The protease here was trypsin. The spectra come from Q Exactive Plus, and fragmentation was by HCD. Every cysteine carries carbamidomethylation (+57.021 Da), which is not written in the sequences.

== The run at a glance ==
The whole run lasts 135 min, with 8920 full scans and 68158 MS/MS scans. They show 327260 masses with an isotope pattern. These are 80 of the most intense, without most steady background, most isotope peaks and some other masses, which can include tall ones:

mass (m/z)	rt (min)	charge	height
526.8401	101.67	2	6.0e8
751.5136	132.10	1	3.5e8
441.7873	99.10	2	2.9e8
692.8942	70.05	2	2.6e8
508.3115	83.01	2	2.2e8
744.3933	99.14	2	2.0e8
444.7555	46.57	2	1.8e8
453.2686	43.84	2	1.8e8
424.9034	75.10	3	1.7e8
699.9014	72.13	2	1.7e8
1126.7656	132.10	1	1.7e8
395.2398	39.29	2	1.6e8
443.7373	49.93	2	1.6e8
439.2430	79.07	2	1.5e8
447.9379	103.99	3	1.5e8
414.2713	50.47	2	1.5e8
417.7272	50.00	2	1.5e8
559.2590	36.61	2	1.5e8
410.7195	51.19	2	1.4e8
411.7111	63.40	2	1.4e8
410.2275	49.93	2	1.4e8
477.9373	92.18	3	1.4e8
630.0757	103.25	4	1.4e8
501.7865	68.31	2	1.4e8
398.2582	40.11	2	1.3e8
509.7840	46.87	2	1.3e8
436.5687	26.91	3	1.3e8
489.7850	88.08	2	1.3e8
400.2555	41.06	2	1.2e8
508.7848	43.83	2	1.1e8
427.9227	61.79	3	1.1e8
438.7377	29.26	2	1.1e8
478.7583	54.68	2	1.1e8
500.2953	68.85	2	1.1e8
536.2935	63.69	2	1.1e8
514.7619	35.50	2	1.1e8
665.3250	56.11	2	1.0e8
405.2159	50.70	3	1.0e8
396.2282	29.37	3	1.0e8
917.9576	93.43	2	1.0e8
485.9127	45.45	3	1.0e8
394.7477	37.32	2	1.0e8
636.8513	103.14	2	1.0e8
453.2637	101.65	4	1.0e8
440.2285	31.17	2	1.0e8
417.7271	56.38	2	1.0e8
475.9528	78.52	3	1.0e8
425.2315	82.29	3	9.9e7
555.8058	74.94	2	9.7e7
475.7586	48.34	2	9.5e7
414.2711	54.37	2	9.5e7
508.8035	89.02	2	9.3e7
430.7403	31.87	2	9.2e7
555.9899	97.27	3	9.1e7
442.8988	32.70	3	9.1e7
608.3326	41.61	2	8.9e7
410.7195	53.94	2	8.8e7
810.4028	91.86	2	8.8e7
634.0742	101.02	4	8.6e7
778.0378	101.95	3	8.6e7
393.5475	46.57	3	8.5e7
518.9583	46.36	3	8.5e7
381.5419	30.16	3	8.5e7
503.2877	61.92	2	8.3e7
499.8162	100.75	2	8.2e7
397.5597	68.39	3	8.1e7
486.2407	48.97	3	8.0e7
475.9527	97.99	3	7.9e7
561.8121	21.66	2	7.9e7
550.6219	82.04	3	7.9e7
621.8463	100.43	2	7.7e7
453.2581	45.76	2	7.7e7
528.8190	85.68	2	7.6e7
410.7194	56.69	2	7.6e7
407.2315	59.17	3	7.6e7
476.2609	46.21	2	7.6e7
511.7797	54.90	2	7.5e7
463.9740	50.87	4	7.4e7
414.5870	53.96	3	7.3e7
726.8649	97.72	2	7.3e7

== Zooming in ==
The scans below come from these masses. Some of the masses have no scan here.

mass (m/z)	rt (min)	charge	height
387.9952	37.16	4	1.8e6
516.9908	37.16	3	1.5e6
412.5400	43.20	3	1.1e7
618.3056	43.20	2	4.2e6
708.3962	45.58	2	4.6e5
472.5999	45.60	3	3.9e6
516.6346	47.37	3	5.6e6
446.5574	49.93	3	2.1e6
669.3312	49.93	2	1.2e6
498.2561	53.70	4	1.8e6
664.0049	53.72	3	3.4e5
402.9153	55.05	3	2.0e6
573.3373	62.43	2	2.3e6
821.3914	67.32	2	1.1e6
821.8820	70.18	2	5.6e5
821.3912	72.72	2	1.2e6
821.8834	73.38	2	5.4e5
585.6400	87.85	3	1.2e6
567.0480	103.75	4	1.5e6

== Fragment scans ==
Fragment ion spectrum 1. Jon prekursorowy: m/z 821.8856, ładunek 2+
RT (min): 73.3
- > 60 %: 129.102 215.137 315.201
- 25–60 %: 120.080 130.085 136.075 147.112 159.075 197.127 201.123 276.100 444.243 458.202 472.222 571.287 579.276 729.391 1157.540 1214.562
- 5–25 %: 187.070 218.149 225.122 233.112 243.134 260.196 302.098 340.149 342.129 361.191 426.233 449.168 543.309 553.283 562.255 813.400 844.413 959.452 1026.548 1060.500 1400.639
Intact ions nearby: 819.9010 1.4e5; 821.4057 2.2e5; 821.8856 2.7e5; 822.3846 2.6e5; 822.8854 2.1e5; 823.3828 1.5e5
First choice: EIDAGPTN[+0.9840]N[+0.9840]WVEPAK
How sure: 99%
Alternatives: none in contention
Fragment ions: y1 = 147.112 | y2 = 218.149 | y3 = 315.201 | y4 = 444.243 | y5 = 543.309 | y6 = 729.391 | y7 = 844.413 | y8 = 959.452 | y9 = 1060.500 | y10 = 1157.540 | y10²⁺ = 579.276 | y11 = 1214.562 | y13 = 1400.639 | b2 = 243.134 | y1-H2O = 129.102 | y1-NH3 = 130.085 | y2-NH3 = 201.123 | y4-H2O = 426.233 | b2-H2O = 225.122 | b3-H2O = 340.149 | a2 = 215.137 | internal-DA-CO = 159.075 | internal-DA = 187.070

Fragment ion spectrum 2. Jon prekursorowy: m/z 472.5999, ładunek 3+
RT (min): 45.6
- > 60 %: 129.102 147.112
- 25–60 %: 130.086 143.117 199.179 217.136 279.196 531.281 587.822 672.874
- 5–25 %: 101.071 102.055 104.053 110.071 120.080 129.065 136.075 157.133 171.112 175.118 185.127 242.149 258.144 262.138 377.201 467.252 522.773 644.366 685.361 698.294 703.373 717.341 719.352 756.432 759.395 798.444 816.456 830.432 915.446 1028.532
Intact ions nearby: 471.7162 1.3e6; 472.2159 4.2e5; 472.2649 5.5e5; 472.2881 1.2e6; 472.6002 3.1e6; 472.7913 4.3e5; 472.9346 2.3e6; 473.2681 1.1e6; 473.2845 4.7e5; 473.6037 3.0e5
First choice: AGLIQVRTAETEK
How sure: 99%
Alternatives: none in contention
Fragment ions: y1 = 147.112 | y3 = 377.201 | y8²⁺ = 467.252 | y9²⁺ = 531.281 | y10²⁺ = 587.822 | y11²⁺ = 644.366 | y12²⁺ = 672.874 | b2 = 129.065 | b3 = 242.149 | y1-H2O = 129.102 | y1-NH3 = 130.086 | y2-H2O = 258.144 | y9-NH3²⁺ = 522.773 | a2 = 101.071 | internal-GL-CO = 143.117 | internal-GL = 171.112 | immonium E = 102.055

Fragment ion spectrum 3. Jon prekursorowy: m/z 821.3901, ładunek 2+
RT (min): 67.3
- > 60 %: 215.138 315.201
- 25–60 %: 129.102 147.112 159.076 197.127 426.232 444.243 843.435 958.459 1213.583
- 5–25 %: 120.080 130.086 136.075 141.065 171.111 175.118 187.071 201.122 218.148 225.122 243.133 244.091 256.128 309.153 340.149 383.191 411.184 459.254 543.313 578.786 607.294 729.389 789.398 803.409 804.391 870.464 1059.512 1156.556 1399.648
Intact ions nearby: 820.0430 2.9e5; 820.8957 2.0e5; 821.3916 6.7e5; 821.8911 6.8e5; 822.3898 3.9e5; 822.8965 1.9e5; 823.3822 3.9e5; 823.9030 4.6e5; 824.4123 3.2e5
Against scan 1, the neutral mass is about 0.99 Da lighter. Recurring here: scan 1's b2, y1, y2, y3, y4, y5 and y6. Moved by the same mass, divided by the ion's charge: scan 1's y7 to 843.435, y8 to 958.459, y9 to 1059.512, y10 to 1156.556, y10²⁺ to 578.786.
First choice: EIDAGPTN[+0.9840]NWVEPAK
How sure: 95%
Alternatives: none in contention
Fragment ions: y1 = 147.112 | y2 = 218.148 | y3 = 315.201 | y4 = 444.243 | y5 = 543.313 | y6 = 729.389 | y7 = 843.435 | y8 = 958.459 | y9 = 1059.512 | y10 = 1156.556 | y10²⁺ = 578.786 | y11 = 1213.583 | y11²⁺ = 607.294 | y13 = 1399.648 | b2 = 243.133 | y1-H2O = 129.102 | y1-NH3 = 130.086 | y2-NH3 = 201.122 | y4-H2O = 426.232 | b2-H2O = 225.122 | b3-H2O = 340.149 | b4-H2O = 411.184 | a2 = 215.138 | internal-DA-CO = 159.076 | internal-DA = 187.071 | internal-DAG = 244.091 | internal-GPT = 256.128

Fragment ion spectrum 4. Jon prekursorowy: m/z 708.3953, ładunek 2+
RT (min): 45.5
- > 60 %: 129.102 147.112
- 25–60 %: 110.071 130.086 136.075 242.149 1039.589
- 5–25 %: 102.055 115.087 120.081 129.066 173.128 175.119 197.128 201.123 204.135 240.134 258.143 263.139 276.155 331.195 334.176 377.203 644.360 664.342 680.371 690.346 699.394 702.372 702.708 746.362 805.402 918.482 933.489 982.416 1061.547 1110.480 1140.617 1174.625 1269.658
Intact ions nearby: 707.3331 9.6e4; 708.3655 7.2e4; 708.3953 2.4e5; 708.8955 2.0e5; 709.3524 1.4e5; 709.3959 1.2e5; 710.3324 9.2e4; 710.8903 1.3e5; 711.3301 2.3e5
The same neutral mass as scan 2, at another charge and at about the same time. Shared peaks include scan 2's b2, b3, y1, y3 and y11²⁺.
First choice: AGLIQVRTAETEK
How sure: 99%
Alternatives: none in contention
Fragment ions: y1 = 147.112 | y2 = 276.155 | y3 = 377.203 | y8 = 933.489 | y9 = 1061.547 | y10 = 1174.625 | y11²⁺ = 644.360 | b2 = 129.066 | b3 = 242.149 | b10 = 1039.589 | b11 = 1140.617 | b12 = 1269.658 | y1-H2O = 129.102 | y1-NH3 = 130.086 | y2-H2O = 258.143 | precursor-H2O²⁺ = 699.394 | immonium E = 102.055

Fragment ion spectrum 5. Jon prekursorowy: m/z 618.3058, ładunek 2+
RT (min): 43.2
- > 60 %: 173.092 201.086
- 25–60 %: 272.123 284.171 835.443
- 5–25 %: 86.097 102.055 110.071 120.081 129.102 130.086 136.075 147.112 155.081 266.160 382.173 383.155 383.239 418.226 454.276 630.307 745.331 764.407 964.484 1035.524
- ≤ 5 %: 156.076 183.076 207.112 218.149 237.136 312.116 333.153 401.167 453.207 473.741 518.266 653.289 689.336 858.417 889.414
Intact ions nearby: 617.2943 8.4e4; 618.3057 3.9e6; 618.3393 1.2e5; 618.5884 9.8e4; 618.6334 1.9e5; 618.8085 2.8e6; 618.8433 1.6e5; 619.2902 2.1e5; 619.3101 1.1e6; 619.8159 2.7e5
First choice: AEAEAFYAVHK
How sure: 99%
Alternatives: none in contention
Fragment ions: y1 = 147.112 | y2 = 284.171 | y3 = 383.239 | y4 = 454.276 | y6 = 764.407 | y7 = 835.443 | y7²⁺ = 418.226 | y8 = 964.484 | y9 = 1035.524 | y9²⁺ = 518.266 | b2 = 201.086 | b3 = 272.123 | b4 = 401.167 | y1-H2O = 129.102 | y1-NH3 = 130.086 | y2-H2O = 266.160 | y8-H2O²⁺ = 473.741 | b2-H2O = 183.076 | b4-H2O = 383.155 | a2 = 173.092 | internal-VH = 237.136 | internal-AFY = 382.173 | immonium E = 102.055 | immonium H = 110.071 | immonium F = 120.081 | immonium Y = 136.075

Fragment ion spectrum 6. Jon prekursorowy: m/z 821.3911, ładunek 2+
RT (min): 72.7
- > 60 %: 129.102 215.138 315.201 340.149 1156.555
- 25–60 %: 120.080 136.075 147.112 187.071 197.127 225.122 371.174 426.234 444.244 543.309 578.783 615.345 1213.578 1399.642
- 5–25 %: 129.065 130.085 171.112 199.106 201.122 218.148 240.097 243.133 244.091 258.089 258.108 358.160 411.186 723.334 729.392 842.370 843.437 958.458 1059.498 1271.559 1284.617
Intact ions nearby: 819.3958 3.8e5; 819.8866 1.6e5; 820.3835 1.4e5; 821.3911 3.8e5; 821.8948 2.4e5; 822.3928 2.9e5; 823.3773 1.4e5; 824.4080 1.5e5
The same precursor as scan 3, but 5 min later. Recurring here: that scan's y6, y7, y8, y9, y10, y10²⁺, y11 and y13.
First choice: EIDAGPTN[+0.9840]NWVEPAK
How sure: 90%
Alternatives: EIDAGPTNN[+0.9840]WVEPAK (5%)
Fragment ions, assuming the first: y1 = 147.112 | y2 = 218.148 | y3 = 315.201 | y4 = 444.244 | y5 = 543.309 | y6 = 729.392 | y7 = 843.437 | y8 = 958.458 | y9 = 1059.498 | y10 = 1156.555 | y10²⁺ = 578.783 | y11 = 1213.578 | y12 = 1284.617 | y13 = 1399.642 | b2 = 243.133 | b3 = 358.160 | y1-H2O = 129.102 | y1-NH3 = 130.085 | y2-NH3 = 201.122 | y4-H2O = 426.234 | b2-H2O = 225.122 | b3-H2O = 340.149 | b4-H2O = 411.186 | a2 = 215.138 | internal-AG = 129.065 | internal-PT-CO = 171.112 | internal-DA = 187.071 | internal-PT = 199.106 | internal-DAG = 244.091

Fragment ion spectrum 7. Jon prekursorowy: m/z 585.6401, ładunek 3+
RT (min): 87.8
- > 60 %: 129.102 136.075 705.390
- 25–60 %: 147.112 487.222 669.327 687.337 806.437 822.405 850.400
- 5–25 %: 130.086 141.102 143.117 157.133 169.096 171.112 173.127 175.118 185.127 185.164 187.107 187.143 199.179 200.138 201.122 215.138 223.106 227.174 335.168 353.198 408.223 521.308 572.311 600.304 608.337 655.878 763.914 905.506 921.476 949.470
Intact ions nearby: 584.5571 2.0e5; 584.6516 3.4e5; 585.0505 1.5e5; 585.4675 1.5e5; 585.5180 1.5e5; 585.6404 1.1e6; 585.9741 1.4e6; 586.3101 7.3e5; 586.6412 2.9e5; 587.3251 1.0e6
First choice: RDNTISYVTPSLGGFK
How sure: 99%
Alternatives: none in contention
Fragment ions: y1 = 147.112 | y4 = 408.223 | y5 = 521.308 | y6 = 608.337 | y7 = 705.390 | y7²⁺ = 353.198 | y8 = 806.437 | y9 = 905.506 | b4 = 487.222 | b5 = 600.304 | b6 = 687.337 | b7 = 850.400 | b8 = 949.470 | y1-H2O = 129.102 | y1-NH3 = 130.086 | b6-H2O = 669.327 | b6-H2O²⁺ = 335.168 | a5 = 572.311 | a7 = 822.405 | a8 = 921.476 | internal-LG-CO = 143.117 | internal-LG = 171.112 | internal-IS-CO = 173.127 | internal-TI-CO = 187.143 | internal-IS = 201.122 | internal-TI = 215.138 | immonium Y = 136.075

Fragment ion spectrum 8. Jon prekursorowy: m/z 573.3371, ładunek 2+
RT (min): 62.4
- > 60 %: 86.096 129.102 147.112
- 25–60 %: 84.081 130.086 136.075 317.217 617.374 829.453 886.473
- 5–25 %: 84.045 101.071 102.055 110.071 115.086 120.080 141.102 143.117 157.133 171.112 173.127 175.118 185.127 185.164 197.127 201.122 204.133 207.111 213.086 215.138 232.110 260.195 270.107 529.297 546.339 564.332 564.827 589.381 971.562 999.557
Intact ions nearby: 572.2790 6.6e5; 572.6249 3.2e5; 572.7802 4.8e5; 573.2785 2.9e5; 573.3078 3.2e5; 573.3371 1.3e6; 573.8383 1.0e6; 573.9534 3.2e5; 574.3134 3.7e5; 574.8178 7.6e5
First choice: RYILAPN[+0.9840]GLK
How sure: 98%
Alternatives: none in contention
Fragment ions: y1 = 147.112 | y2 = 260.195 | y3 = 317.217 | y5 = 529.297 | b4 = 546.339 | b5 = 617.374 | b7 = 829.453 | b8 = 886.473 | b9 = 999.557 | y1-H2O = 129.102 | y1-NH3 = 130.086 | a5 = 589.381 | a9 = 971.562 | precursor-H2O²⁺ = 564.332 | precursor-NH3²⁺ = 564.827 | internal-GL-CO = 143.117 | internal-LA-CO = 157.133 | internal-GL = 171.112 | internal-LA = 185.127 | internal-PN[+0.9840] = 213.086 | internal-PN[+0.9840]G = 270.107 | immonium K-NH3 = 84.081 | immonium L/I = 86.096 | immonium Y = 136.075

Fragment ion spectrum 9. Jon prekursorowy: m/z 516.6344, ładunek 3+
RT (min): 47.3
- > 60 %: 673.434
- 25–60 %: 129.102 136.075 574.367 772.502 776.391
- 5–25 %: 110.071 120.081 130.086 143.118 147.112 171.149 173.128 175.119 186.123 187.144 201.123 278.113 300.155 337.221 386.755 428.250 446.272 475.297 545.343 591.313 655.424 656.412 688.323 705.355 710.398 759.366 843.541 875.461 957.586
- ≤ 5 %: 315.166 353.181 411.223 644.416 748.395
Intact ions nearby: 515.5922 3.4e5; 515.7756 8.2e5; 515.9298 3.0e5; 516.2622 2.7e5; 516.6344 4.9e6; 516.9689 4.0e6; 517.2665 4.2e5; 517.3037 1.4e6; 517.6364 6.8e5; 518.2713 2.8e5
First choice: KGEIYNAVVVRTAK
How sure: 99%
Alternatives: none in contention
Fragment ions: y1 = 147.112 | y4 = 475.297 | y5 = 574.367 | y6 = 673.434 | y6²⁺ = 337.221 | y7 = 772.502 | y7²⁺ = 386.755 | y8 = 843.541 | y9 = 957.586 | y13²⁺ = 710.398 | b2 = 186.123 | b3 = 315.166 | b4 = 428.250 | b5 = 591.313 | b6 = 705.355 | b6²⁺ = 353.181 | b7 = 776.391 | b8 = 875.461 | y1-H2O = 129.102 | y1-NH3 = 130.086 | y2-NH3 = 201.123 | y6-H2O = 655.424 | y6-NH3 = 656.412 | b4-NH3 = 411.223 | b6-NH3 = 688.323 | b7-NH3 = 759.366 | a7 = 748.395 | internal-YN = 278.113 | internal-GEI = 300.155 | immonium Y = 136.075

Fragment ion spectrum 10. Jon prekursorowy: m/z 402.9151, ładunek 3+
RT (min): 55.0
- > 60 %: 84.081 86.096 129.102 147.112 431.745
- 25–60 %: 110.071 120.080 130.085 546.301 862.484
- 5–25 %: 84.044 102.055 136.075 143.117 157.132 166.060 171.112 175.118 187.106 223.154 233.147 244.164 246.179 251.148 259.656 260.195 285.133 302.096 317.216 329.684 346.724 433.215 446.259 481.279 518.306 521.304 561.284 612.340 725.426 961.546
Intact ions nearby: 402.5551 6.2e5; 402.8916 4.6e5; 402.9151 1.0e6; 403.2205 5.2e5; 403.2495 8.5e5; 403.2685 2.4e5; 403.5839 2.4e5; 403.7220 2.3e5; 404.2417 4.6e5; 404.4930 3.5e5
First choice: HLNRLIDVVK
How sure: 99%
Alternatives: none in contention
Fragment ions: y1 = 147.112 | y2 = 246.179 | b2 = 251.148 | b7 = 862.484 | b7²⁺ = 431.745 | b8 = 961.546 | b8²⁺ = 481.279 | y1-H2O = 129.102 | y1-NH3 = 130.085 | a2 = 223.154 | immonium K-NH3 = 84.081 | immonium L/I = 86.096 | immonium H = 110.071

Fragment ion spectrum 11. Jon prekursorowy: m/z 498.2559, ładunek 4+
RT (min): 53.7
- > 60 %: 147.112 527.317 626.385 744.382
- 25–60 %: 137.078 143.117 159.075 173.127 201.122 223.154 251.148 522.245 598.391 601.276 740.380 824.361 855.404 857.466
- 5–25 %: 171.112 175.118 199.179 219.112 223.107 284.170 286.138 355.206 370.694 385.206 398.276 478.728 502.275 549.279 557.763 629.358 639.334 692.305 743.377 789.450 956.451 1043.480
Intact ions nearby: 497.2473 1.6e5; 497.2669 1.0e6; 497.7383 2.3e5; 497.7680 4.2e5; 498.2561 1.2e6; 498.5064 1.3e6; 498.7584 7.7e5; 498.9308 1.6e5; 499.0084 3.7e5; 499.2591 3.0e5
First choice: KLGVEVYSASTDTHFAHK
How sure: 99%
Alternatives: none in contention
Fragment ions: y1 = 147.112 | y2 = 284.170 | y3 = 355.206 | y4 = 502.275 | y5 = 639.334 | y6 = 740.380 | y6²⁺ = 370.694 | y7 = 855.404 | y8 = 956.451 | y8²⁺ = 478.728 | y9 = 1043.480 | y9²⁺ = 522.245 | y10²⁺ = 557.763 | y11²⁺ = 601.276 | b4 = 398.276 | b5 = 527.317 | b6 = 626.385 | b7 = 789.450 | a6 = 598.391 | internal-LG-CO = 143.117 | internal-SA = 159.075 | internal-LG = 171.112 | internal-FA = 219.112 | internal-GVE = 286.138 | internal-GVEV = 385.206

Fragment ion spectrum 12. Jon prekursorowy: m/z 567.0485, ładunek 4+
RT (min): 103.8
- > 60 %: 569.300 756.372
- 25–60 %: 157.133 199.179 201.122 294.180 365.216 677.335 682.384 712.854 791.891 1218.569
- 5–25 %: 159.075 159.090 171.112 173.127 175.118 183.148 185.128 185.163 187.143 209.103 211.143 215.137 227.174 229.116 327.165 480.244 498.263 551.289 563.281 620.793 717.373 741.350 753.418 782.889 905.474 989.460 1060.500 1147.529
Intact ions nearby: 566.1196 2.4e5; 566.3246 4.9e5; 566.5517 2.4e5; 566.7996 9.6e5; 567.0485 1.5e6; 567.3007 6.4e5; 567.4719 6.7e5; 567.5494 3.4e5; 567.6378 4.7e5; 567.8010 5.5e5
First choice: GGKPTGALASAIDRDLGGFDAFK as its M+1 isotope
How sure: 99%
Alternatives: none in contention
Fragment ions: y2 = 294.180 | y3 = 365.216 | y4 = 480.244 | y7 = 741.350 | y10²⁺ = 563.281 | y11²⁺ = 620.793 | y12²⁺ = 677.335 | y13²⁺ = 712.854 | y14²⁺ = 756.372 | y15²⁺ = 791.891 | y21³⁺ = 717.373 | b6 = 498.263 | b7 = 569.300 | b8 = 682.384 | b9 = 753.418 | y15-H2O²⁺ = 782.889 | b7-H2O = 551.289 | internal-AL-CO = 157.133 | internal-TG = 159.075 | internal-LG = 171.112 | internal-AL = 185.128 | internal-ID-CO = 201.122 | internal-ID = 229.116 | internal-PTGA = 327.165

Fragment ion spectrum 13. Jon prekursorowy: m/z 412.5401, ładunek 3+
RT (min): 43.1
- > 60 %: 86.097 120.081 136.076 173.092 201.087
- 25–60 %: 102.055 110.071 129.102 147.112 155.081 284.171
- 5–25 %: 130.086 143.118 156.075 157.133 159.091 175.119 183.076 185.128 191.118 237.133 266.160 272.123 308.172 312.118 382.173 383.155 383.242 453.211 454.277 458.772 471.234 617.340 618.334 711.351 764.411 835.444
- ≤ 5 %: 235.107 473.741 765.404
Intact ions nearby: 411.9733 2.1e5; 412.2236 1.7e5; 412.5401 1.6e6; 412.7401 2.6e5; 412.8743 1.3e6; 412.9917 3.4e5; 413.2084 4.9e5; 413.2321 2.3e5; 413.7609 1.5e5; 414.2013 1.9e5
Same neutral mass as scan 5, at another charge and at about the same time. The peaks in common include that scan's b2, b3, y1, y2, y3, y4, y6 and y7.
First choice: AEAEAFYAVHK
How sure: 99%
Alternatives: none in contention
Fragment ions: y1 = 147.112 | y2 = 284.171 | y3 = 383.242 | y4 = 454.277 | y5 = 617.340 | y6 = 764.411 | y7 = 835.444 | b2 = 201.087 | b3 = 272.123 | y1-H2O = 129.102 | y1-NH3 = 130.086 | y2-H2O = 266.160 | y8-H2O²⁺ = 473.741 | b2-H2O = 183.076 | b4-H2O = 383.155 | a2 = 173.092 | internal-YA = 235.107 | internal-VH = 237.133 | internal-AVH = 308.172 | internal-AFY = 382.173 | internal-AFYA = 453.211 | internal-YAVH = 471.234 | immonium E = 102.055 | immonium H = 110.071 | immonium F = 120.081 | immonium Y = 136.076

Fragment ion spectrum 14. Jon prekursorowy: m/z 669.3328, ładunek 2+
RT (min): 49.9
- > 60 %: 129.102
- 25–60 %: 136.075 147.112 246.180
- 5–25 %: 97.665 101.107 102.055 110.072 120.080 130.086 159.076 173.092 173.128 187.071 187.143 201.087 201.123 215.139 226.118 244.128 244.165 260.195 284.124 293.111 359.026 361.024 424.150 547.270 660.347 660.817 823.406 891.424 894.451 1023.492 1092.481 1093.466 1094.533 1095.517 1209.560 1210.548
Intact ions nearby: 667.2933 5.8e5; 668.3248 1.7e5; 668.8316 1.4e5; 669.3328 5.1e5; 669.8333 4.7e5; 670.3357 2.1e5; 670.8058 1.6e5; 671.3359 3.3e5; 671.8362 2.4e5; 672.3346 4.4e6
First choice: KDAEAYLGEDVK
How sure: 99%
Alternatives: none in contention
Fragment ions: y1 = 147.112 | y2 = 246.180 | y5 = 547.270 | y6 = 660.347 | y8 = 894.451 | y9 = 1023.492 | y10 = 1094.533 | y11 = 1209.560 | b2 = 244.128 | b10 = 1092.481 | y1-H2O = 129.102 | y1-NH3 = 130.086 | b2-H2O = 226.118 | a1 = 101.107 | precursor-NH3²⁺ = 660.817 | internal-DA-CO = 159.076 | internal-AE-CO = 173.092 | internal-DA = 187.071 | internal-AE = 201.087 | immonium E = 102.055 | immonium Y = 136.075

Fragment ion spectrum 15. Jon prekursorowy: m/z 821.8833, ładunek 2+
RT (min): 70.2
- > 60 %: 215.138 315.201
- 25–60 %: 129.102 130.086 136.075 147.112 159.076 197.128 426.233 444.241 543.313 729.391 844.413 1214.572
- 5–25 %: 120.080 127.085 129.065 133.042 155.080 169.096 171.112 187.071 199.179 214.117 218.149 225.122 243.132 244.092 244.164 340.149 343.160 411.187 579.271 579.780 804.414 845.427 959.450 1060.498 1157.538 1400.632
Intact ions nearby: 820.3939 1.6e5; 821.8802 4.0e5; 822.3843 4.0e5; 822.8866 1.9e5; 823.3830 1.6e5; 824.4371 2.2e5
The same precursor as scan 1, but 3 min earlier. Recurring here: that scan's y6, y7, y8, y9, y10, y10²⁺, y11 and y13.
First choice: EIDAGPTN[+0.9840]N[+0.9840]WVEPAK
How sure: 99%
Alternatives: none in contention
Fragment ions: y1 = 147.112 | y2 = 218.149 | y3 = 315.201 | y4 = 444.241 | y5 = 543.313 | y6 = 729.391 | y7 = 844.413 | y8 = 959.450 | y9 = 1060.498 | y10 = 1157.538 | y10²⁺ = 579.271 | y11 = 1214.572 | y13 = 1400.632 | b2 = 243.132 | y1-H2O = 129.102 | y1-NH3 = 130.086 | y4-H2O = 426.233 | b2-H2O = 225.122 | b3-H2O = 340.149 | b4-H2O = 411.187 | a2 = 215.138 | internal-GP-CO = 127.085 | internal-AG = 129.065 | internal-GP = 155.080 | internal-DA-CO = 159.076 | internal-PA = 169.096 | internal-DA = 187.071 | internal-DAG = 244.092

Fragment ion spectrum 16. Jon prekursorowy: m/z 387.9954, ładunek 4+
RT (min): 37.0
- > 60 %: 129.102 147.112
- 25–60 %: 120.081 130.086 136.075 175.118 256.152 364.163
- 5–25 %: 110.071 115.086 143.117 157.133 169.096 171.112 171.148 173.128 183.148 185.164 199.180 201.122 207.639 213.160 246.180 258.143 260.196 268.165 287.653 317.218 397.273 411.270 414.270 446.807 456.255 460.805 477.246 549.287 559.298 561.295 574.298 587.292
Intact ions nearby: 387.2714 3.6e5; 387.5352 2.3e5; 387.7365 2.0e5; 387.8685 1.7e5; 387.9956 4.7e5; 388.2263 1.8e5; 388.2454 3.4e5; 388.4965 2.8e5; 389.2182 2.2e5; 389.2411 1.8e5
First choice: VVRKPQLVSQPAVK
How sure: 90%
Alternatives: none in contention
Fragment ions: y1 = 147.112 | y2 = 246.180 | y3 = 317.218 | y4 = 414.270 | y4²⁺ = 207.639 | b7²⁺ = 411.270 | b8²⁺ = 460.805 | y1-H2O = 129.102 | y1-NH3 = 130.086 | a2 = 171.148 | internal-PAV = 268.165

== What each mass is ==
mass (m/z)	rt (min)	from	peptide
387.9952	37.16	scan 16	VVRKPQLVSQPAVK
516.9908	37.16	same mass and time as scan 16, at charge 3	VVRKPQLVSQPAVK
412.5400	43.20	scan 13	AEAEAFYAVHK
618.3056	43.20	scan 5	AEAEAFYAVHK
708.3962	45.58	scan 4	AGLIQVRTAETEK
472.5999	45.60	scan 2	AGLIQVRTAETEK
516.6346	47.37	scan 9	KGEIYNAVVVRTAK
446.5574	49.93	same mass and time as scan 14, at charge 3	KDAEAYLGEDVK
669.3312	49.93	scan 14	KDAEAYLGEDVK
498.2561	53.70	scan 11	KLGVEVYSASTDTHFAHK
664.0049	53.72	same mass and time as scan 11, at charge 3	KLGVEVYSASTDTHFAHK
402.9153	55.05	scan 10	HLNRLIDVVK
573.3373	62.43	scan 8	RYILAPN[+0.9840]GLK
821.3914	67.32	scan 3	EIDAGPTN[+0.9840]NWVEPAK
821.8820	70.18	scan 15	EIDAGPTN[+0.9840]N[+0.9840]WVEPAK
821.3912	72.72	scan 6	EIDAGPTN[+0.9840]NWVEPAK (site uncertain)
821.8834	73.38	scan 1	EIDAGPTN[+0.9840]N[+0.9840]WVEPAK
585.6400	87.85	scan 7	RDNTISYVTPSLGGFK
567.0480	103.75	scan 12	GGKPTGALASAIDRDLGGFDAFK as its M+1 isotope